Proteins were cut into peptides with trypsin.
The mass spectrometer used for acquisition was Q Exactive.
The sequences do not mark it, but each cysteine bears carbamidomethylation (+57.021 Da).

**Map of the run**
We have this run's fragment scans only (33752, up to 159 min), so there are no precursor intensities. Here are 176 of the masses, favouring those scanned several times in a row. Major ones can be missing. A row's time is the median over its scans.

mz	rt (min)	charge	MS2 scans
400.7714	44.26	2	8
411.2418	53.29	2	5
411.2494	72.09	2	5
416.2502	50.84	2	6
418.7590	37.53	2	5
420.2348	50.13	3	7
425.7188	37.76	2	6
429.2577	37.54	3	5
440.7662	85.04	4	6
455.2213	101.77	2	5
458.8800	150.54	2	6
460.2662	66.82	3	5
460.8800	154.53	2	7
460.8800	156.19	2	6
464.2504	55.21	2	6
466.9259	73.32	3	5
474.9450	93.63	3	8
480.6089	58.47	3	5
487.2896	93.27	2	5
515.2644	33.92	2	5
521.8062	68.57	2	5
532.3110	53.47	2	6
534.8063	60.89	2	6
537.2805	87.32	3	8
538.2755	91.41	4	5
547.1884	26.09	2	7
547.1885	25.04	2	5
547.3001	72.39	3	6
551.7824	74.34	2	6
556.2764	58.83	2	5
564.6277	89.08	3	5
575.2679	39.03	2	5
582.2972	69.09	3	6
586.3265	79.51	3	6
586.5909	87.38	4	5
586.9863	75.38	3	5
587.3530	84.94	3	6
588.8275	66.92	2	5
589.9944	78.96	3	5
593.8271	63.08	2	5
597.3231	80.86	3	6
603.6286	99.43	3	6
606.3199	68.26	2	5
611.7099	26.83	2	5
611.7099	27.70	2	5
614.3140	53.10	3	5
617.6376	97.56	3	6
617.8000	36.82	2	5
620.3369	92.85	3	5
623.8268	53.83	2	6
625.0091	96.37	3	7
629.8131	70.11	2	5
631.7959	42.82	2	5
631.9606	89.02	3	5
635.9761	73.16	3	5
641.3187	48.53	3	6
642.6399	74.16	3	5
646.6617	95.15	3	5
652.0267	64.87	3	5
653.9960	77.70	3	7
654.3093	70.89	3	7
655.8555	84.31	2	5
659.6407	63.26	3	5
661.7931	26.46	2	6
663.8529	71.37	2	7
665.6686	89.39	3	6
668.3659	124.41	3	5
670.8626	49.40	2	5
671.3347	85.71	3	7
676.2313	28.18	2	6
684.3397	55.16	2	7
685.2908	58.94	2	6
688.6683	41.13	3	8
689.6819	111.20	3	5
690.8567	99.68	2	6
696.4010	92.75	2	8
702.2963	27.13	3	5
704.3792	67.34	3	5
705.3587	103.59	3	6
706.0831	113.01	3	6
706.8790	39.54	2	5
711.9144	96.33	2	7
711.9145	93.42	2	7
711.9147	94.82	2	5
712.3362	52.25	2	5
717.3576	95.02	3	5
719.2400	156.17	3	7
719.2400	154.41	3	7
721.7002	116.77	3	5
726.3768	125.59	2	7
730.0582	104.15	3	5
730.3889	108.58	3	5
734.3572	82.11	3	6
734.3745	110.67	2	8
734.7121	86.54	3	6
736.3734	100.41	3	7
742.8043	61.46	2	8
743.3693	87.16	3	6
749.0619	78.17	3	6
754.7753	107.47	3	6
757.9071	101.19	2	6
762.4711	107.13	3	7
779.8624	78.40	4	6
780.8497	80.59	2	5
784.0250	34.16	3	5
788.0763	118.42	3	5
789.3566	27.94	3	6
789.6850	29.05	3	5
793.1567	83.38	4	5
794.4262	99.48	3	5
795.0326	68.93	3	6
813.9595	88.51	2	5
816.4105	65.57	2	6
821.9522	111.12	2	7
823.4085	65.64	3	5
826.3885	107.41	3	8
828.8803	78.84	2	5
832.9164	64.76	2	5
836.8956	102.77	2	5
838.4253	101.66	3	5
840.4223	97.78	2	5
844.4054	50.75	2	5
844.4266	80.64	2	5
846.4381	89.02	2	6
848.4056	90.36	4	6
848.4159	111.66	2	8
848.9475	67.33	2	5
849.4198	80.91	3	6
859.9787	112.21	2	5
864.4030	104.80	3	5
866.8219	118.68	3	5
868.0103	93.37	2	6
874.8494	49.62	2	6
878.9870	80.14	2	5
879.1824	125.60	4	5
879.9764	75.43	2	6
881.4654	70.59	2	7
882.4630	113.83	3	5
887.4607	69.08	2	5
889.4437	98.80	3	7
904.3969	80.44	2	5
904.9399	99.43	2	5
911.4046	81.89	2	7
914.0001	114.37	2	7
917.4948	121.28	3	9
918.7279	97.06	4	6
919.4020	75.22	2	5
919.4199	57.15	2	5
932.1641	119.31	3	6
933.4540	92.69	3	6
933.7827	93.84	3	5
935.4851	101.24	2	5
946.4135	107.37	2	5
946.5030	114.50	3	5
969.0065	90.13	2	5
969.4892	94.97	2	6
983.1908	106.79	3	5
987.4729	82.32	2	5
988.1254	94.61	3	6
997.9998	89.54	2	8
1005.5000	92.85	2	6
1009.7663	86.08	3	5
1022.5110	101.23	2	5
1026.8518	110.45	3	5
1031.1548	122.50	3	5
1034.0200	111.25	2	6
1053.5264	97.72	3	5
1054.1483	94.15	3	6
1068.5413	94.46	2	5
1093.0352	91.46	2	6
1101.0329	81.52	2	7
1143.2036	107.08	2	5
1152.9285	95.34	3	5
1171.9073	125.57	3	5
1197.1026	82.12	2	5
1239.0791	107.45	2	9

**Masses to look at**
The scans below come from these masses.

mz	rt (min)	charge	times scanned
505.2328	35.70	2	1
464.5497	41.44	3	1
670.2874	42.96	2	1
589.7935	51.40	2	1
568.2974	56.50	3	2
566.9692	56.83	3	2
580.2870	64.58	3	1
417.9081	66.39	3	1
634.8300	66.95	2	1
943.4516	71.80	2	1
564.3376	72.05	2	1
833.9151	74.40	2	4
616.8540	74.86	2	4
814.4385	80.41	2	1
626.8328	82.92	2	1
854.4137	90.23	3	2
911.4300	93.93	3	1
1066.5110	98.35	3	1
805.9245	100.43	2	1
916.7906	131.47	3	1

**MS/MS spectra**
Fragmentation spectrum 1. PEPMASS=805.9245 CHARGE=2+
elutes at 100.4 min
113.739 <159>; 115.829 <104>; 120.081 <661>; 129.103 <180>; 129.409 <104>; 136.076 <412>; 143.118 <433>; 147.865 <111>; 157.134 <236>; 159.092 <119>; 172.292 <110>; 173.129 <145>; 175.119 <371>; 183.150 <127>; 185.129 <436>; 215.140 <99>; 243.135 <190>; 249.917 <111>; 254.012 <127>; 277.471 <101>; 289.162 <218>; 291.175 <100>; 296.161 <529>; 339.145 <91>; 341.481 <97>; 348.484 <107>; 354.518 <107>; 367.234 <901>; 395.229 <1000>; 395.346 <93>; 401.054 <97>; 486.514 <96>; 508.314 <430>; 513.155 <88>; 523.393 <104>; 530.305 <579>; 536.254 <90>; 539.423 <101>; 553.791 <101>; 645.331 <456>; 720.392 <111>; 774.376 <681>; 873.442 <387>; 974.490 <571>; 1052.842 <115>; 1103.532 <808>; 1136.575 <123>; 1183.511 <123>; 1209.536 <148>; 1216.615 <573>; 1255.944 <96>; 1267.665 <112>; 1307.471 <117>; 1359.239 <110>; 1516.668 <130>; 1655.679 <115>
Candidate: (-17.03)-QIAVLETVEDIQNR (confident)
Ion assignments: internal-IA-CO = 157.134 | y1 = 175.119 | internal-IA = 185.129 | internal-LE-CO = 215.140 | internal-LE = 243.135 | y2 = 289.162 | b3 = 296.161 | a4 = 367.234 | b4 = 395.229 | b5 = 508.314 | y4 = 530.305 | y5 = 645.331 | b7-H2O = 720.392 | y6 = 774.376 | y7 = 873.442 | y8 = 974.490 | y9 = 1103.532 | y10 = 1216.615

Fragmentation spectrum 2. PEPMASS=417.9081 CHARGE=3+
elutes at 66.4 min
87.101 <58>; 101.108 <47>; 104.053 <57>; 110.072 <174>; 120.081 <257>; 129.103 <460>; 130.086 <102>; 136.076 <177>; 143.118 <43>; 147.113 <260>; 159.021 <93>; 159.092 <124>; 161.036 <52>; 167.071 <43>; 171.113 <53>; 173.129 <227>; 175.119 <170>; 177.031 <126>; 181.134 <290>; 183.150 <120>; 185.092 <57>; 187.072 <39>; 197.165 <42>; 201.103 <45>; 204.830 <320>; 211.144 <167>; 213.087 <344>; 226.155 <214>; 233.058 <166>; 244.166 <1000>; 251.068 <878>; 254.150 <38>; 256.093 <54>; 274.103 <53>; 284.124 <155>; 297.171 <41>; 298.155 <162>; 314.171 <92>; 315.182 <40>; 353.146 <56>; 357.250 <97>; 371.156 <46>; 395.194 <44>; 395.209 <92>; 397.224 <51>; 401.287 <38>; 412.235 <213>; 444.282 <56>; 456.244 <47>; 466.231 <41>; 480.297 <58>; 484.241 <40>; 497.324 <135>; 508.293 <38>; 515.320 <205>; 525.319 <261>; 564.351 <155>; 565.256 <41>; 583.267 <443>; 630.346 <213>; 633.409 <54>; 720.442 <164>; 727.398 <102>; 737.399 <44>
Candidate: KWPLPDASLPK (confident)
Ion assignments: a1 = 101.108 | y1-H2O = 129.103 | y1-NH3 = 130.086 | y1 = 147.113 | imm. W = 159.092 | y2-H2O = 226.155 | y2 = 244.166 | internal-DAS-H2O = 256.093 | internal-DAS = 274.103 | internal-PDA = 284.124 | b2-H2O = 297.171 | b2-NH3 = 298.155 | b2 = 315.182 | y3 = 357.250 | internal-PDAS = 371.156 | b3-NH3 = 395.209 | internal-WPL = 397.224 | b3 = 412.235 | y4 = 444.282 | internal-PDASL = 484.241 | a4 = 497.324 | b4-NH3 = 508.293 | y5 = 515.320 | b4 = 525.319 | y6 = 630.346 | y7 = 727.398 | b6 = 737.399

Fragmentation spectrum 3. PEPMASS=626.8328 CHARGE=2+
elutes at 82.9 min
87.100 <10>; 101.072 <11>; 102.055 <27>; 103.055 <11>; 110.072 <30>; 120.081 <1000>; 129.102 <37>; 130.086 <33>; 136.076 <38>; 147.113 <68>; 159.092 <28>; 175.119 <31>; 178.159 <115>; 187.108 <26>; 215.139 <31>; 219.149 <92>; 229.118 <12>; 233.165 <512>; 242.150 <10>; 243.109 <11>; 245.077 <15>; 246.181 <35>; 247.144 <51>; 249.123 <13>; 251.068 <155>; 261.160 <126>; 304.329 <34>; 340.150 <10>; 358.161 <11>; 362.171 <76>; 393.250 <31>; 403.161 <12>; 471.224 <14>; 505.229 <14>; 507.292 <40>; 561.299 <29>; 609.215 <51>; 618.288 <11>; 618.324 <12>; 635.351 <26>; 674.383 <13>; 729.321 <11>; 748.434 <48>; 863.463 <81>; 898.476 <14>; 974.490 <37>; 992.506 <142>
Candidate: FLEDLQNFVK (confident)
Ion assignments: imm. Q = 101.072 | imm. E = 102.055 | imm. F = 120.081 | y1-H2O = 129.102 | y1-NH3 = 130.086 | y1 = 147.113 | internal-FV-CO = 219.149 | internal-DL = 229.118 | a2 = 233.165 | internal-LQ = 242.150 | internal-QN = 243.109 | internal-ED = 245.077 | y2 = 246.181 | internal-FV = 247.144 | b2 = 261.160 | internal-LED-H2O = 340.150 | internal-LED = 358.161 | y3 = 393.250 | b4 = 505.229 | y4 = 507.292 | y5 = 635.351 | y6 = 748.434 | y7 = 863.463 | y8-H2O = 974.490 | y8 = 992.506

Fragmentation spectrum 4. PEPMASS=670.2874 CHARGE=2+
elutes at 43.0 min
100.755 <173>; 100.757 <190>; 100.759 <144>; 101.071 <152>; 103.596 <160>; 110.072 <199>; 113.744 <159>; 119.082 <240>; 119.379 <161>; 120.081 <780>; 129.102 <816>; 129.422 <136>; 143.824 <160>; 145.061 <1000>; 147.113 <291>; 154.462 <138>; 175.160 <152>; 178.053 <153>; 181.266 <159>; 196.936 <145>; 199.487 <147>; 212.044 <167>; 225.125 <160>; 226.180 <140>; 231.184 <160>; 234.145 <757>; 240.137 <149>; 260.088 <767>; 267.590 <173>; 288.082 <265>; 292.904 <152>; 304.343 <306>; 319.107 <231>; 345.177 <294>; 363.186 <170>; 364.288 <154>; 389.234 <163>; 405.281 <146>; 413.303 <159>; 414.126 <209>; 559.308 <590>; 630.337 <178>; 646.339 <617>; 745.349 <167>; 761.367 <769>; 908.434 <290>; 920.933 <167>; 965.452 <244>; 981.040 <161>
Candidate: SGDDGFDSPVESK (confident)
Ion assignments: imm. F = 120.081 | y1-H2O = 129.102 | b2 = 145.061 | y1 = 147.113 | y2 = 234.145 | b3 = 260.088 | internal-GDD = 288.082 | y3-H2O = 345.177 | y3 = 363.186 | b5-H2O = 414.126 | y5 = 559.308 | y6 = 646.339 | y7 = 761.367 | y8 = 908.434 | y9 = 965.452

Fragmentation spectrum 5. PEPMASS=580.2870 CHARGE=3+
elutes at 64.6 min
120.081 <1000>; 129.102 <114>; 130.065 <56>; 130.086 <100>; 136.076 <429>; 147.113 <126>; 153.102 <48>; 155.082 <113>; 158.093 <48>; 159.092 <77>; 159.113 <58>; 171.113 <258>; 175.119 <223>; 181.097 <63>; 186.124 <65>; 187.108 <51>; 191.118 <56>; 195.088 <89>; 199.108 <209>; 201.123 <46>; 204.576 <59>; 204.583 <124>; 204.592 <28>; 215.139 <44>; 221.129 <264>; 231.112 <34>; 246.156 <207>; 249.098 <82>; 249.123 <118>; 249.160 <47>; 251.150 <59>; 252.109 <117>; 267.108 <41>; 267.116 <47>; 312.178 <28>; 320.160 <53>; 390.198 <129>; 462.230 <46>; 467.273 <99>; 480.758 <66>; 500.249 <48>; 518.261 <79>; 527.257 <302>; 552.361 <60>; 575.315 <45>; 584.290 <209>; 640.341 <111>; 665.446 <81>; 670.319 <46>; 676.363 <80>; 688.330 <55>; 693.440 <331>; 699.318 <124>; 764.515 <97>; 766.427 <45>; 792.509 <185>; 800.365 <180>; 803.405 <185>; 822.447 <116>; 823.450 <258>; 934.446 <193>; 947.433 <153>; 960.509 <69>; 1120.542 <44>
Candidate: TPTFATSVMYIHNEK (confident)
Ion assignments: imm. F = 120.081 | y1-H2O = 129.102 | y1-NH3 = 130.086 | imm. Y = 136.076 | y1 = 147.113 | internal-SV-CO = 159.113 | a2 = 171.113 | b2-H2O = 181.097 | internal-SV = 187.108 | b2 = 199.108 | internal-TF-CO = 221.129 | internal-TF-H2O = 231.112 | internal-TF = 249.123 | internal-IH = 251.150 | internal-HN = 252.109 | internal-TFA = 320.160 | y3 = 390.198 | b5-H2O = 500.249 | b5 = 518.261 | y4 = 527.257 | y5 = 640.341 | b7-H2O = 688.330 | y6 = 803.405 | y7 = 934.446 | y9 = 1120.542

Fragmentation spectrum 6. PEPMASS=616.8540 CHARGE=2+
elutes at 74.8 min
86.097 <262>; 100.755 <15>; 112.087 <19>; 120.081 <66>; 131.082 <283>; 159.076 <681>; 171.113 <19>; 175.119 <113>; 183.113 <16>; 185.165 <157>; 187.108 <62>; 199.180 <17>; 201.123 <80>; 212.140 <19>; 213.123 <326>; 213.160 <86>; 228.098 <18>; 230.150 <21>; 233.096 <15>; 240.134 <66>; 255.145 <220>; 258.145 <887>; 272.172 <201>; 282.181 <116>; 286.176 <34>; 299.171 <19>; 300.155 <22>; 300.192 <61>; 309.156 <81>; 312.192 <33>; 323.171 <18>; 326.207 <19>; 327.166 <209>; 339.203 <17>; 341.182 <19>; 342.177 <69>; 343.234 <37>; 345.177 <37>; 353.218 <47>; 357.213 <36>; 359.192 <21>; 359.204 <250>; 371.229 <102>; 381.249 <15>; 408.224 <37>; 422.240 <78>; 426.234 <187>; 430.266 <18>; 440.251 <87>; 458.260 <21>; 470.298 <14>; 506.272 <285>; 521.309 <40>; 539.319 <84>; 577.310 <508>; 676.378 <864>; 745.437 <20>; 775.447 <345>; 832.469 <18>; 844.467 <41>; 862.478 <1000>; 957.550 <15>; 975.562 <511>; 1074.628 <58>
Candidate: SAVLSVVAFSPR (confident)
Ion assignments: imm. L/I = 86.097 | imm. R-NH3 = 112.087 | imm. F = 120.081 | a2 = 131.082 | b2 = 159.076 | internal-AV = 171.113 | y1 = 175.119 | internal-LS-H2O = 183.113 | internal-VL-CO = 185.165 | internal-SV = 187.108 | internal-LS = 201.123 | internal-VL = 213.160 | a3 = 230.150 | b3-H2O = 240.134 | y2-NH3 = 255.145 | b3 = 258.145 | y2 = 272.172 | internal-VLS-H2O = 282.181 | internal-SVV = 286.176 | internal-VLS = 300.192 | y3-NH3 = 342.177 | a4 = 343.234 | b4-H2O = 353.218 | internal-SVVA = 357.213 | y3 = 359.204 | b4 = 371.229 | a5 = 430.266 | b5-H2O = 440.251 | b5 = 458.260 | y4 = 506.272 | b6-H2O = 539.319 | y5 = 577.310 | y6 = 676.378 | y7 = 775.447 | y8-H2O = 844.467 | y8 = 862.478 | y9-H2O = 957.550 | y9 = 975.562 | y10 = 1074.628

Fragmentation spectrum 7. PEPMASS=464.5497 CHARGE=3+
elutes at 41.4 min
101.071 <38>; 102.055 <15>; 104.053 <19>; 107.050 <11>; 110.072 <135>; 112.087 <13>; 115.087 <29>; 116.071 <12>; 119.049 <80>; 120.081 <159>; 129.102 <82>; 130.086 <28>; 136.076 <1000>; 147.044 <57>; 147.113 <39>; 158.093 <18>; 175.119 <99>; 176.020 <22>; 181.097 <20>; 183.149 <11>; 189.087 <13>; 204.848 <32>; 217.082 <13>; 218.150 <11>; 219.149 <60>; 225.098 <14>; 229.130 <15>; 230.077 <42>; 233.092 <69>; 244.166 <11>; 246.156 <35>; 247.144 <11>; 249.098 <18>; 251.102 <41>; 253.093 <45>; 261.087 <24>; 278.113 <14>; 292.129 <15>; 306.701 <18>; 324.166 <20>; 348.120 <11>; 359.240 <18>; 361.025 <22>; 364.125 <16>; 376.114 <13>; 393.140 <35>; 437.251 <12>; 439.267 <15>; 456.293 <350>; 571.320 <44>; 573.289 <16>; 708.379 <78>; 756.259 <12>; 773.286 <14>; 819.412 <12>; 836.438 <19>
Candidate: YNDYQHDPLAR (confident)
Ion assignments: imm. Q = 101.071 | imm. H = 110.072 | imm. R-NH3 = 112.087 | imm. Y = 136.076 | y1-NH3 = 158.093 | y1 = 175.119 | internal-HD-CO = 225.098 | y2-NH3 = 229.130 | internal-ND = 230.077 | y2 = 246.156 | internal-HD = 253.093 | b2-NH3 = 261.087 | b2 = 278.113 | internal-YQ = 292.129 | y3 = 359.240 | b3-NH3 = 376.114 | b3 = 393.140 | y4-NH3 = 439.267 | y4 = 456.293 | y5 = 571.320 | y6 = 708.379 | y7-NH3 = 819.412 | y7 = 836.438

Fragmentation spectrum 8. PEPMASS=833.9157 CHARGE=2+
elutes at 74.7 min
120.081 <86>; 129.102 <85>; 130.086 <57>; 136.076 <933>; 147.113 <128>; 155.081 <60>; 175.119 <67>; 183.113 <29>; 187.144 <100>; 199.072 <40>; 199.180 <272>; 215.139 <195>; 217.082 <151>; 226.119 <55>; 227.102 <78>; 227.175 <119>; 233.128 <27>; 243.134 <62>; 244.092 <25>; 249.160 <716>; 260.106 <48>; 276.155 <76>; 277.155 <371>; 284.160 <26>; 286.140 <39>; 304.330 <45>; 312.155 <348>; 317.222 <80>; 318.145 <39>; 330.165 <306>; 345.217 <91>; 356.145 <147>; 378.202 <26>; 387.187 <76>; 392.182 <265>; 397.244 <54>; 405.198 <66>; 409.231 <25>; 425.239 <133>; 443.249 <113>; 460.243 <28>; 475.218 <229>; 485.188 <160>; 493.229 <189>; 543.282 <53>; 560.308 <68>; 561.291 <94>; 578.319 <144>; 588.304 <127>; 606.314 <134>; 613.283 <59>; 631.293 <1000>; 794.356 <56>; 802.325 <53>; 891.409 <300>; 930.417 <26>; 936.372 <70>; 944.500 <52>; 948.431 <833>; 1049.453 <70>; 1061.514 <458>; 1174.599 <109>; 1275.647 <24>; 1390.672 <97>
Candidate: YLDTLIGPYPEEEK (confident)
Ion assignments: y1-H2O = 129.102 | y1-NH3 = 130.086 | imm. Y = 136.076 | y1 = 147.113 | internal-GP = 155.081 | internal-TL-CO = 187.144 | internal-DT-H2O = 199.072 | internal-LI-CO = 199.180 | internal-TL = 215.139 | internal-DT = 217.082 | internal-PE = 227.102 | internal-LI = 227.175 | a2 = 249.160 | y2 = 276.155 | b2 = 277.155 | internal-LDT-H2O = 312.155 | internal-GPY = 318.145 | internal-LDT = 330.165 | internal-PEE = 356.145 | y3-H2O = 387.187 | b3 = 392.182 | y3 = 405.198 | internal-LDTL = 443.249 | b4-H2O = 475.218 | internal-PEEE = 485.188 | b4 = 493.229 | a5 = 578.319 | b5-H2O = 588.304 | b5 = 606.314 | y5-H2O = 613.283 | y5 = 631.293 | y6 = 794.356 | y7 = 891.409 | y8-H2O = 930.417 | y8 = 948.431 | y9 = 1061.514 | y10 = 1174.599 | y11 = 1275.647 | y12 = 1390.672

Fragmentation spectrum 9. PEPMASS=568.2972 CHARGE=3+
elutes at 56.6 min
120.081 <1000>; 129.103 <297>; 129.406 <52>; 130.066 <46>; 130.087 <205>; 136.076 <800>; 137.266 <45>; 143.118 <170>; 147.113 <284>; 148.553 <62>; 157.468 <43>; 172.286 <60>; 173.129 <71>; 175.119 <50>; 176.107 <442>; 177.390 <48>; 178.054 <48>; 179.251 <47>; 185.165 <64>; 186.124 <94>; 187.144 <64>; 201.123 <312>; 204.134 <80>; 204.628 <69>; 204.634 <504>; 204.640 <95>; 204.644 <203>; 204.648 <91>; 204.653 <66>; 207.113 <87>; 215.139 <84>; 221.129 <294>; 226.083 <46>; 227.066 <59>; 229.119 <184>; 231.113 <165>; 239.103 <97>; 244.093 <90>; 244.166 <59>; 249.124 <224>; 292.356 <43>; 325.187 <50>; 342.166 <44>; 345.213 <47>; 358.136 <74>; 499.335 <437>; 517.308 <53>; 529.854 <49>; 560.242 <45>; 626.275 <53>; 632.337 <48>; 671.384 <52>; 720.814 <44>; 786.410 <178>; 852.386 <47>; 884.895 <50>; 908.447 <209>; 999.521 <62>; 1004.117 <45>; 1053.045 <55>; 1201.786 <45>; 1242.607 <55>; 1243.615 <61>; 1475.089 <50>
Candidate: FTLVDQNVDGDPVRK (confident)
Ion assignments: imm. F = 120.081 | y1-H2O = 129.103 | y1-NH3 = 130.087 | y1 = 147.113 | a2 = 221.129 | b2-H2O = 231.113 | b2 = 249.124 | internal-DQN = 358.136 | y4 = 499.335 | y6 = 671.384 | y7 = 786.410 | y9 = 999.521 | y11 = 1242.607 | y11 M+1 = 1243.615

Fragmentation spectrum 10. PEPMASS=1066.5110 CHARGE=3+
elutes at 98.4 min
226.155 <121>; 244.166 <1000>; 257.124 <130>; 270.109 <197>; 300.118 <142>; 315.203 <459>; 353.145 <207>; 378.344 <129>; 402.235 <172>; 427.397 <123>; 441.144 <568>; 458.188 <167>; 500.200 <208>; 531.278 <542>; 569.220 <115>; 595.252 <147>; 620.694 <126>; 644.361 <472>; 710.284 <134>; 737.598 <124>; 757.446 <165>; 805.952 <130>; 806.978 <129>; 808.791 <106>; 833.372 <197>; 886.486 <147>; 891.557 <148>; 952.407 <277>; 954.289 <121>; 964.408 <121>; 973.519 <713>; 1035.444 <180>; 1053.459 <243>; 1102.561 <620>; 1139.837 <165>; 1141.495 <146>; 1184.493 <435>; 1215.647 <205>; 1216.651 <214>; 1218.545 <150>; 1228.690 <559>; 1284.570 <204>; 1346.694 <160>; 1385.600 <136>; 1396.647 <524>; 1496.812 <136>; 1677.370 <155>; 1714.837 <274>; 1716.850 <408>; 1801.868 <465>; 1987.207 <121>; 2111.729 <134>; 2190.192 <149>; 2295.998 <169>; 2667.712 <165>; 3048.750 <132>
Candidate: GYKMDDLETMVISPDGTELESEIIESAPK (confident)
Ion assignments: y2-H2O = 226.155 | y2 = 244.166 | internal-PDG = 270.109 | internal-SPD = 300.118 | y3 = 315.203 | y4 = 402.235 | internal-PDGTE = 500.200 | y5 = 531.278 | b5 = 595.252 | y6 = 644.361 | b6 = 710.284 | y7 = 757.446 | y8 = 886.486 | b8 = 952.407 | y9 = 973.519 | b9-H2O = 1035.444 | b9 = 1053.459 | y10 = 1102.561 | b10 = 1184.493 | y11 = 1215.647 | y11 M+1 = 1216.651 | b12 = 1396.647 | y16 = 1714.837 | y17 = 1801.868

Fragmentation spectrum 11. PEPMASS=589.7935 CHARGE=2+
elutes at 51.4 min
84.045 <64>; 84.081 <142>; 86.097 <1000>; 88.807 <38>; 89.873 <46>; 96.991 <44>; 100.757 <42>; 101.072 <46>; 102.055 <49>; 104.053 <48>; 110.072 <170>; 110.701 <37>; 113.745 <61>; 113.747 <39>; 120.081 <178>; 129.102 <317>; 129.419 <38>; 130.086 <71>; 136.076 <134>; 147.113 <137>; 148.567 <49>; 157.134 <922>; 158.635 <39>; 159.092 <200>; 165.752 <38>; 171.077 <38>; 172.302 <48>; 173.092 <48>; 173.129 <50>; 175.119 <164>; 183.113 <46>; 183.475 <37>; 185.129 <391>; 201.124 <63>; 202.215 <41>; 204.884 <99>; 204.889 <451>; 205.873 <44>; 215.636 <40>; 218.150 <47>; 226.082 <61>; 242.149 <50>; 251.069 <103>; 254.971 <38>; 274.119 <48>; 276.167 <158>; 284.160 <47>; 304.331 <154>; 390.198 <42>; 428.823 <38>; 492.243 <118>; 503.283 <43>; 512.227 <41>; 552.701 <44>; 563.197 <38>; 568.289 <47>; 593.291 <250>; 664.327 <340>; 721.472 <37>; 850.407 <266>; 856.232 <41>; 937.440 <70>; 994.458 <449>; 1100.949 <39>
Candidate: ALGSWATSETR (confident)
Ion assignments: imm. E-H2O = 84.045 | imm. L/I = 86.097 | imm. E = 102.055 | a2 = 157.134 | imm. W = 159.092 | internal-AT = 173.092 | y1 = 175.119 | b2 = 185.129 | b3 = 242.149 | internal-SW = 274.119 | y2 = 276.167 | y4 = 492.243 | b6-H2O = 568.289 | y5 = 593.291 | y6 = 664.327 | y7 = 850.407 | y8 = 937.440 | y9 = 994.458

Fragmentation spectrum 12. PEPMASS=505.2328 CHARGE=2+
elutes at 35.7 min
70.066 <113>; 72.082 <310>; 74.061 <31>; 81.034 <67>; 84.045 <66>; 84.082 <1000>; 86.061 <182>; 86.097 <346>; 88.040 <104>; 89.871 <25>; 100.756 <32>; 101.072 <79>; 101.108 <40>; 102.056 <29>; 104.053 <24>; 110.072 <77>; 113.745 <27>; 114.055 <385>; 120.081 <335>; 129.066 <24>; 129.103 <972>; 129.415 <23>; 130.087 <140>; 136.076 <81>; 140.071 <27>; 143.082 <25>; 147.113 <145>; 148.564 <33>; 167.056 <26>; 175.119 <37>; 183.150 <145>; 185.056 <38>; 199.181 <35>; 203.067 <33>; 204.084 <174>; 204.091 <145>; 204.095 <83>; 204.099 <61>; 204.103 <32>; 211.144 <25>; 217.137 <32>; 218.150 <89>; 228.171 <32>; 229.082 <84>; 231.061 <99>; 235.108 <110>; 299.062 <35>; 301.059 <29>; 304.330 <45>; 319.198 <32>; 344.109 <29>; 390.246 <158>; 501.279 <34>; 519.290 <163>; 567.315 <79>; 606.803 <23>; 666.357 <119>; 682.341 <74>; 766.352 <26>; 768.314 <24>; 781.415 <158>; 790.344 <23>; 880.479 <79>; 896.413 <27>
Candidate: (+42.01)-ADDFESRK (confident)
Ion assignments: imm. E-H2O = 84.045 | imm. K-NH3 = 84.082 | a1 = 86.061 | imm. D = 88.040 | imm. K = 101.108 | imm. E = 102.056 | b1 = 114.055 | imm. F = 120.081 | y1-H2O = 129.103 | y1-NH3 = 130.087 | y1 = 147.113 | b2 = 229.082 | b3 = 344.109 | y3 = 390.246 | y4-H2O = 501.279 | y4 = 519.290 | y5 = 666.357 | y7 = 896.413
Apparently also in the isolation window: KVVDFTTAK [z=2] - y2 = 218.150 | b2 = 228.171 | y3 = 319.198 | y5 = 567.315 | y6 = 682.341 | y7 = 781.415 | y8 = 880.479

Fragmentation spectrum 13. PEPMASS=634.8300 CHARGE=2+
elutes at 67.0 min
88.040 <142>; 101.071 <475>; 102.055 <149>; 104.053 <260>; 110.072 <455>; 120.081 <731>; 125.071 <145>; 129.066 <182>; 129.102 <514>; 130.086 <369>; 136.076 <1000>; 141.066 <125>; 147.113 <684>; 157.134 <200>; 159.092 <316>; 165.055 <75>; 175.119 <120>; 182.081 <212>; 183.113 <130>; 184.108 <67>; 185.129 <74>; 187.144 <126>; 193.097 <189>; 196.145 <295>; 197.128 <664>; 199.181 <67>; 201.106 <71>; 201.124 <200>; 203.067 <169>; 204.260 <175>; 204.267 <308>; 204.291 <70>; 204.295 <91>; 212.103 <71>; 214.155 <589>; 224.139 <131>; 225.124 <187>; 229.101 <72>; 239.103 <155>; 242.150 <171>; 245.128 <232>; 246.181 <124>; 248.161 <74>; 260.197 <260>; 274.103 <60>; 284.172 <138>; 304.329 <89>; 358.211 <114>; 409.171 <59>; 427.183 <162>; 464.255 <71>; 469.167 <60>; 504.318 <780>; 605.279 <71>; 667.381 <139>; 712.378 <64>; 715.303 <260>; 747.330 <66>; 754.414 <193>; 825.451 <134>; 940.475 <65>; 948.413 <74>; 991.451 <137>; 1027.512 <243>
Candidate: QLSDASYPFIK (tentative) / QLSDASYPFLK (tentative)
Leucine and isoleucine cannot be told apart here.
Ion assignments (best match): imm. D = 88.040 | a1 = 101.071 | imm. F = 120.081 | y1-H2O = 129.102 | y1-NH3 = 130.086 | imm. Y = 136.076 | y1 = 147.113 | internal-LS-H2O = 183.113 | internal-LS = 201.124 | internal-SD = 203.067 | a2 = 214.155 | b2-H2O = 224.139 | b2-NH3 = 225.124 | b2 = 242.150 | internal-PF = 245.128 | y2 = 260.197 | internal-SDA = 274.103 | internal-PFI = 358.211 | b4-NH3 = 427.183 | y4 = 504.318 | y5 = 667.381 | b7-H2O = 747.330 | y6 = 754.414 | y7 = 825.451 | y8 = 940.475 | b9-H2O = 991.451 | y9 = 1027.512

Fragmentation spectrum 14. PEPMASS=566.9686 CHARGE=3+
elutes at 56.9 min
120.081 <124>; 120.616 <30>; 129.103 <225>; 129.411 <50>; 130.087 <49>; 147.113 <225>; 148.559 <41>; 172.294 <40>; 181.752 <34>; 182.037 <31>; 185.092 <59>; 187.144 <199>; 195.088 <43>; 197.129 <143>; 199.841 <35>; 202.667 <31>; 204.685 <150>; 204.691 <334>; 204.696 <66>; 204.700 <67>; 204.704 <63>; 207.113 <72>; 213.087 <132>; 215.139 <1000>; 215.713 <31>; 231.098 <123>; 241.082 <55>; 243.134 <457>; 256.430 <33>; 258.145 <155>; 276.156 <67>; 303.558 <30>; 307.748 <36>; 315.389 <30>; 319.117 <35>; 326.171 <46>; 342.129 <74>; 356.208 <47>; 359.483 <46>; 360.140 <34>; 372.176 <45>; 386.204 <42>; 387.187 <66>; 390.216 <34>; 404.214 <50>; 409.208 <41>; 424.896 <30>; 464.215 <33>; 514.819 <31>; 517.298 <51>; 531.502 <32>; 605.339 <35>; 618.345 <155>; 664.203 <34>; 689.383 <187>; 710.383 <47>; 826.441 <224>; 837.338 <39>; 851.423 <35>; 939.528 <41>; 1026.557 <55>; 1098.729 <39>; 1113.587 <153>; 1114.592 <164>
Candidate: LEETISSLHATIQEK (leaning)
Ion assignments: y1-H2O = 129.103 | y1-NH3 = 130.087 | y1 = 147.113 | internal-ET-H2O = 213.087 | a2 = 215.139 | internal-ET = 231.098 | b2 = 243.134 | y2-H2O = 258.145 | y2 = 276.156 | internal-EET-H2O = 342.129 | internal-EET = 360.140 | b3 = 372.176 | y3-H2O = 386.204 | y3-NH3 = 387.187 | y3 = 404.214 | y4 = 517.298 | y5 = 618.345 | y6 = 689.383 | y7 = 826.441 | y8 = 939.528 | y9 = 1026.557 | y10 = 1113.587 | y10 M+1 = 1114.592

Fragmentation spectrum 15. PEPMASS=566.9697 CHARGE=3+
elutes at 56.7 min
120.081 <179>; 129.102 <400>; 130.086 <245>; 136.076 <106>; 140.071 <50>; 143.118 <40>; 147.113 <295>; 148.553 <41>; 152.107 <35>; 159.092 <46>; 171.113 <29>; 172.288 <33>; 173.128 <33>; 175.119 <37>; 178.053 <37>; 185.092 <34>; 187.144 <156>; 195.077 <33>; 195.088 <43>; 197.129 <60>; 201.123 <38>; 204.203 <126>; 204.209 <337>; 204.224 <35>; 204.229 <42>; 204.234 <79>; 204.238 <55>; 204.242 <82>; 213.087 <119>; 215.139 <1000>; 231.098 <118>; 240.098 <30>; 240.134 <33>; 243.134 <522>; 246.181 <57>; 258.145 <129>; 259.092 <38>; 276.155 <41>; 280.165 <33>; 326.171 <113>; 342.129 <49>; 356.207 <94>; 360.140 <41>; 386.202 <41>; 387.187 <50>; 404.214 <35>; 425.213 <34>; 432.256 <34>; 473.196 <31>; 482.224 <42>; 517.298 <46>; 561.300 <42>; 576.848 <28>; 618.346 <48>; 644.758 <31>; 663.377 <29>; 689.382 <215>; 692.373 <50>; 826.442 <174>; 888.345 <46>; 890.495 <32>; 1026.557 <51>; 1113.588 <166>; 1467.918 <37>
Candidate: LEETISSLHATIQEK (leaning)
Ion assignments: y1-H2O = 129.102 | y1-NH3 = 130.086 | y1 = 147.113 | internal-IS-CO = 173.128 | internal-IS = 201.123 | internal-ET-H2O = 213.087 | a2 = 215.139 | internal-ET = 231.098 | b2 = 243.134 | y2-H2O = 258.145 | internal-EE = 259.092 | y2 = 276.155 | internal-EET-H2O = 342.129 | internal-EET = 360.140 | y3-H2O = 386.202 | y3-NH3 = 387.187 | y3 = 404.214 | internal-SSLH = 425.213 | y4 = 517.298 | y5 = 618.346 | y6 = 689.382 | y7 = 826.442 | y9 = 1026.557 | y10 = 1113.588

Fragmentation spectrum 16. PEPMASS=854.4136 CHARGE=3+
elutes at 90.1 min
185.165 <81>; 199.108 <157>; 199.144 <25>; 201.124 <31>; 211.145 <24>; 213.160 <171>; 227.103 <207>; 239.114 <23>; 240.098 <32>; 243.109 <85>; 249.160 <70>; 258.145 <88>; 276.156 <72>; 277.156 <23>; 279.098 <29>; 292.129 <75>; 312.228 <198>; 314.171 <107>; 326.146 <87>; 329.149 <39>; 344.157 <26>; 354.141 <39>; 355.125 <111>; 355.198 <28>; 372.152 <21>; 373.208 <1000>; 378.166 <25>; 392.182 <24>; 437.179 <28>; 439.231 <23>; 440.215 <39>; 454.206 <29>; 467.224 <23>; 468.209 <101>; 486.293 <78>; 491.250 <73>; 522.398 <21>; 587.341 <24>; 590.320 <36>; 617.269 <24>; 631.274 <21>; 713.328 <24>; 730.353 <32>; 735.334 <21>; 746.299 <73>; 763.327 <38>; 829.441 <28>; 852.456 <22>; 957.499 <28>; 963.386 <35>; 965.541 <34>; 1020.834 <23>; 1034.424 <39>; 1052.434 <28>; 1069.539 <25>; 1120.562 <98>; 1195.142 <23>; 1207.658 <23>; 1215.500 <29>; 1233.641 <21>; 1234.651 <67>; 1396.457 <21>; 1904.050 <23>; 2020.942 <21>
Candidate: QQDLYDMSAYILYQNQTIPEK (confident)
Ion assignments: internal-PE-CO = 199.108 | internal-IP = 211.145 | internal-PE = 227.103 | b2-H2O = 239.114 | b2-NH3 = 240.098 | internal-QN = 243.109 | internal-LY-CO = 249.160 | y2-H2O = 258.145 | y2 = 276.156 | internal-LY = 277.156 | internal-YD = 279.098 | internal-YQ = 292.129 | a3 = 344.157 | b3-H2O = 354.141 | b3-NH3 = 355.125 | y3-H2O = 355.198 | b3 = 372.152 | y3 = 373.208 | internal-DLY = 392.182 | b4-H2O = 467.224 | b4-NH3 = 468.209 | y4 = 486.293 | y5 = 587.341 | b5-NH3 = 631.274 | a6 = 735.334 | b6-NH3 = 746.299 | b6 = 763.327 | y7 = 829.441 | y8 = 957.499 | b8-H2O = 963.386 | b9-H2O = 1034.424 | b9 = 1052.434 | y9 = 1120.562 | b10 = 1215.500 | y10 = 1233.641

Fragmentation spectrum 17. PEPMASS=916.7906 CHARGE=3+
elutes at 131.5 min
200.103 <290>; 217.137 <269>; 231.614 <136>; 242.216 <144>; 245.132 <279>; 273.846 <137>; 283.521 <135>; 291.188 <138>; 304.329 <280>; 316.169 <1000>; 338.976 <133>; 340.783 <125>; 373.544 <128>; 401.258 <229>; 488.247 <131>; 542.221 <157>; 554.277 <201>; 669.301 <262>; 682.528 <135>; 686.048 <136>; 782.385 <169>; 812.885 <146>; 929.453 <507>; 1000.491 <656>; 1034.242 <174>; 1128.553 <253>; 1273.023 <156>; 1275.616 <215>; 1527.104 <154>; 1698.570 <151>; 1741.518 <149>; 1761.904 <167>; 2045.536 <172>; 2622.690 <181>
Candidate: IMAIVDPNNTGFVTFQAFLDFMTR (fairly confident)
Ion assignments: internal-QA = 200.103 | a2 = 217.137 | b2 = 245.132 | b3 = 316.169 | y4 = 554.277 | y5 = 669.301 | y6 = 782.385 | y7 = 929.453 | y8 = 1000.491 | y9 = 1128.553 | y10 = 1275.616

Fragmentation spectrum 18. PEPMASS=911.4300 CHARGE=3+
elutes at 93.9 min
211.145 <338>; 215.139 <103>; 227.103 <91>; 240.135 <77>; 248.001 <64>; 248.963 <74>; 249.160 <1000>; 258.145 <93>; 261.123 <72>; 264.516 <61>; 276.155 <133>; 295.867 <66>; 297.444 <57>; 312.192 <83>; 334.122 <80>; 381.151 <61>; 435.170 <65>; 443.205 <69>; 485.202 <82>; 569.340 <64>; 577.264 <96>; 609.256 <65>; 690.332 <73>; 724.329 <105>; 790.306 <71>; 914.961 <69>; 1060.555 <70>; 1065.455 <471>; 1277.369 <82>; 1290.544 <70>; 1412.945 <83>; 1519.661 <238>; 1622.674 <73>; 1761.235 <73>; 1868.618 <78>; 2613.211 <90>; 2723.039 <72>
Candidate: YLPLTWFYKPEEVPEDFWDEK picked at isotope +1 (fairly confident)
Ion assignments: internal-LP = 211.145 | internal-LT = 215.139 | internal-PE = 227.103 | a2 = 249.160 | y2-H2O = 258.145 | y2 = 276.155 | internal-PLT = 312.192 | y4 = 577.264 | y5 = 724.329 | internal-PEDFWD = 790.306 | y8 = 1065.455 | y12 = 1519.661

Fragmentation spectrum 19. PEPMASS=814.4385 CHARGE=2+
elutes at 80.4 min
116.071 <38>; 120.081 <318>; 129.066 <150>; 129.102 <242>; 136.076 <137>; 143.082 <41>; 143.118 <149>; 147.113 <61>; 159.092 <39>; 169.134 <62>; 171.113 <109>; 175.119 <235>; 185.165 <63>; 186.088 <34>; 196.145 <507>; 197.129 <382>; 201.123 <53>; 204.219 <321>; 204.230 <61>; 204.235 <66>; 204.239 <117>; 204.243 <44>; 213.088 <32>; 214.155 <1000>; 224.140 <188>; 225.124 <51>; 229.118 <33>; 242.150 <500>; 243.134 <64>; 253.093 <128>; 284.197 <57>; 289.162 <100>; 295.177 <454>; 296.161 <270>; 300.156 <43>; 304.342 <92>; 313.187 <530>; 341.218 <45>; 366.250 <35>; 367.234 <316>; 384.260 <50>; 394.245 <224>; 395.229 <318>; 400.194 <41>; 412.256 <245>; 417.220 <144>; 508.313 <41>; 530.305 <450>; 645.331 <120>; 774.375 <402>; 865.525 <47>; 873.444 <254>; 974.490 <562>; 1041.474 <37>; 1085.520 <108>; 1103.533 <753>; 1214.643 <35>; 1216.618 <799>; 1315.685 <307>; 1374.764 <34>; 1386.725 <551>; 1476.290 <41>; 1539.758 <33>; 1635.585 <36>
Relative to scan 1, this peptide measures about 17.03 Da heavier. Recurring here: scan 1's y2, y4, y5, y6, y7, y8, y9 and y10. Shifted by that mass: that scan's b3 to 313.187, b4 to 412.256.
Candidate: QIAVLETVEDIQNR (confident)
Ion assignments: internal-AV-CO = 143.118 | internal-AV = 171.113 | y1 = 175.119 | internal-TV = 201.123 | a2 = 214.155 | b2-H2O = 224.140 | b2-NH3 = 225.124 | internal-VE = 229.118 | b2 = 242.150 | internal-LE = 243.134 | internal-IAV = 284.197 | y2 = 289.162 | b3-H2O = 295.177 | b3-NH3 = 296.161 | b3 = 313.187 | a4 = 384.260 | b4-H2O = 394.245 | b4-NH3 = 395.229 | y3-NH3 = 400.194 | b4 = 412.256 | y3 = 417.220 | b5-NH3 = 508.313 | y4 = 530.305 | y5 = 645.331 | y6 = 774.375 | y7 = 873.444 | y8 = 974.490 | y9-H2O = 1085.520 | y9 = 1103.533 | y10 = 1216.618 | y11 = 1315.685 | y12 = 1386.725

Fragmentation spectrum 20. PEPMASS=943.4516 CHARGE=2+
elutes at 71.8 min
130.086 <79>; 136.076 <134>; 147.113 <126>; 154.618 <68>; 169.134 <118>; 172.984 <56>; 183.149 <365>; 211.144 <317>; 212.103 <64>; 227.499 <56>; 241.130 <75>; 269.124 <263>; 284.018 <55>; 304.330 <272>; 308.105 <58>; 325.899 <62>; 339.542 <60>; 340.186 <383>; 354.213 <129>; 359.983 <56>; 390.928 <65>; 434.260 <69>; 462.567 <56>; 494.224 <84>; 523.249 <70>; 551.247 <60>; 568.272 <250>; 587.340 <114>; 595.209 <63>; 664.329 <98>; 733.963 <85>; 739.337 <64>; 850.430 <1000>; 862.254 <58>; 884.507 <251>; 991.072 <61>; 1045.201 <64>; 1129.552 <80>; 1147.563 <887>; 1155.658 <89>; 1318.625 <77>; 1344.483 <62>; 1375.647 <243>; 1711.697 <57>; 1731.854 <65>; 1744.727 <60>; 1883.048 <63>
Candidate: GNPLEGGNPAEPFGDLSSK (fairly confident)
Ion assignments: y1-NH3 = 130.086 | y1 = 147.113 | internal-PL-CO = 183.149 | internal-PL = 211.144 | internal-NP = 212.103 | a3 = 241.130 | b3 = 269.124 | internal-PLE = 340.186 | y4 = 434.260 | b5-NH3 = 494.224 | b6-NH3 = 551.247 | b6 = 568.272 | b8 = 739.337 | y8 = 850.430 | y11-H2O = 1129.552 | y11 = 1147.563 | y13 = 1318.625 | y14 = 1375.647

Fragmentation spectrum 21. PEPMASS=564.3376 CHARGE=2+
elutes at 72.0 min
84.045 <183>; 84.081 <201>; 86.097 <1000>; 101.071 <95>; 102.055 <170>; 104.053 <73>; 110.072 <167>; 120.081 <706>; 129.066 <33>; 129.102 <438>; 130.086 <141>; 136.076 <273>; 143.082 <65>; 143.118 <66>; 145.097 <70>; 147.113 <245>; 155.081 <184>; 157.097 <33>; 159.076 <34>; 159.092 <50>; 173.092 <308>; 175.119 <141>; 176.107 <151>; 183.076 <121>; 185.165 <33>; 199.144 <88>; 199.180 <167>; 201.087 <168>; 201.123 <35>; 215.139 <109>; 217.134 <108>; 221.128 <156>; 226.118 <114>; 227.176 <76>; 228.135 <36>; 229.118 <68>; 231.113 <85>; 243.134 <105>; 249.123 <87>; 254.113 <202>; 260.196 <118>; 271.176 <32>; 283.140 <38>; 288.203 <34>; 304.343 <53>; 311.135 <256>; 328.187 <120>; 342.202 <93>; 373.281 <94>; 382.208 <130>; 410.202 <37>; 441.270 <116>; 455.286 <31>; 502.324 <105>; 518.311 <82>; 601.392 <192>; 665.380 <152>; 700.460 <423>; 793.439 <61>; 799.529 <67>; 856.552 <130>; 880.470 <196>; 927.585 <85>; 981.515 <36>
Candidate: EAAGVVVELIK (confident)
Ion assignments: imm. E-H2O = 84.045 | imm. K-NH3 = 84.081 | imm. L/I = 86.097 | internal-AG-CO = 101.071 | a1 = 102.055 | internal-AG = 129.066 | y1-H2O = 129.102 | y1-NH3 = 130.086 | internal-AA = 143.082 | y1 = 147.113 | internal-GV = 157.097 | a2 = 173.092 | b2-H2O = 183.076 | internal-VV = 199.144 | internal-LI-CO = 199.180 | b2 = 201.087 | internal-VE-CO = 201.123 | internal-EL-CO = 215.139 | internal-LI = 227.176 | internal-AGV = 228.135 | internal-VE = 229.118 | internal-EL = 243.134 | b3-H2O = 254.113 | y2 = 260.196 | b4-H2O = 311.135 | internal-VVE = 328.187 | internal-VEL = 342.202 | y3 = 373.281 | b5-H2O = 410.202 | internal-VVEL = 441.270 | internal-VELI = 455.286 | y4 = 502.324 | y5 = 601.392 | y6 = 700.460 | y7 = 799.529 | y8 = 856.552 | y9 = 927.585

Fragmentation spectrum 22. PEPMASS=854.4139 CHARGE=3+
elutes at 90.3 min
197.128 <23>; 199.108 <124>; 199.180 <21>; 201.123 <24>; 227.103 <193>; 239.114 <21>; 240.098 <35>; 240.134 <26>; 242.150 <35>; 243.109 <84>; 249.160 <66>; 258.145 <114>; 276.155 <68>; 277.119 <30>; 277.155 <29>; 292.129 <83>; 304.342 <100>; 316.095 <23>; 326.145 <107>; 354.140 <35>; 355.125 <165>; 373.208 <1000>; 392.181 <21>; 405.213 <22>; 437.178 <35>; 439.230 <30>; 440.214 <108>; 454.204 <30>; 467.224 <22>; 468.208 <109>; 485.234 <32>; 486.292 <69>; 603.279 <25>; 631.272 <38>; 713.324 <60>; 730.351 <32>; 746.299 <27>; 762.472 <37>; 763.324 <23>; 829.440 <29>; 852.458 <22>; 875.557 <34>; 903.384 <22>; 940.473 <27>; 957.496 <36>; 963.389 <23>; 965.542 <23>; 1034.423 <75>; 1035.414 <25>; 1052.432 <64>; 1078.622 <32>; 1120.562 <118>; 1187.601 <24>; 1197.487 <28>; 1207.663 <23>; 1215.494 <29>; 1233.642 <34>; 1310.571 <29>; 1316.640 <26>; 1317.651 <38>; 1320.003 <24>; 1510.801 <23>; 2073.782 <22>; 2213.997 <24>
The same precursor as scan 16 and at about the same time. Recurring here: scan 16's b10, y2, y3, y4, y7, y8, y9 and y10.
Candidate: QQDLYDMSAYILYQNQTIPEK (confident)
Ion assignments: internal-PE-CO = 199.108 | internal-PE = 227.103 | b2-H2O = 239.114 | b2-NH3 = 240.098 | internal-QN = 243.109 | internal-LY-CO = 249.160 | y2-H2O = 258.145 | y2 = 276.155 | internal-LY = 277.155 | internal-YQ = 292.129 | b3-H2O = 354.140 | b3-NH3 = 355.125 | y3 = 373.208 | internal-DLY = 392.181 | internal-LYQ = 405.213 | b4-H2O = 467.224 | b4-NH3 = 468.208 | b4 = 485.234 | y4 = 486.292 | b5-NH3 = 631.272 | b6-NH3 = 746.299 | b6 = 763.324 | y7 = 829.440 | y8-NH3 = 940.473 | y8 = 957.496 | b8-H2O = 963.389 | b9-H2O = 1034.423 | b9-NH3 = 1035.414 | b9 = 1052.432 | y9 = 1120.562 | b10-H2O = 1197.487 | b10 = 1215.494 | y10 = 1233.642 | b11-H2O = 1310.571

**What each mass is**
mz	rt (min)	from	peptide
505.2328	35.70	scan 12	(+42.01)-ADDFESRK
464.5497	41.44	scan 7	YNDYQHDPLAR
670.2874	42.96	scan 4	SGDDGFDSPVESK
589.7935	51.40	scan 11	ALGSWATSETR
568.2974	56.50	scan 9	FTLVDQNVDGDPVRK
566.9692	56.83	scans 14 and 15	LEETISSLHATIQEK (uncertain)
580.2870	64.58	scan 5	TPTFATSVMYIHNEK
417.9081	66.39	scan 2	KWPLPDASLPK
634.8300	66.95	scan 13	QLSDASYPFIK (I or L uncertain)
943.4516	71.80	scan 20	GNPLEGGNPAEPFGDLSSK
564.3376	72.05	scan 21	EAAGVVVELIK
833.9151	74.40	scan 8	YLDTLIGPYPEEEK
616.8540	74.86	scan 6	SAVLSVVAFSPR
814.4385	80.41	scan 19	QIAVLETVEDIQNR
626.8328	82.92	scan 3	FLEDLQNFVK
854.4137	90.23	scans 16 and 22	QQDLYDMSAYILYQNQTIPEK
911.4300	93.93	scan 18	YLPLTWFYKPEEVPEDFWDEK picked at isotope +1
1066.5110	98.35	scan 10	GYKMDDLETMVISPDGTELESEIIESAPK
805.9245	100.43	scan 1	(-17.03)-QIAVLETVEDIQNR
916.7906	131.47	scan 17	IMAIVDPNNTGFVTFQAFLDFMTR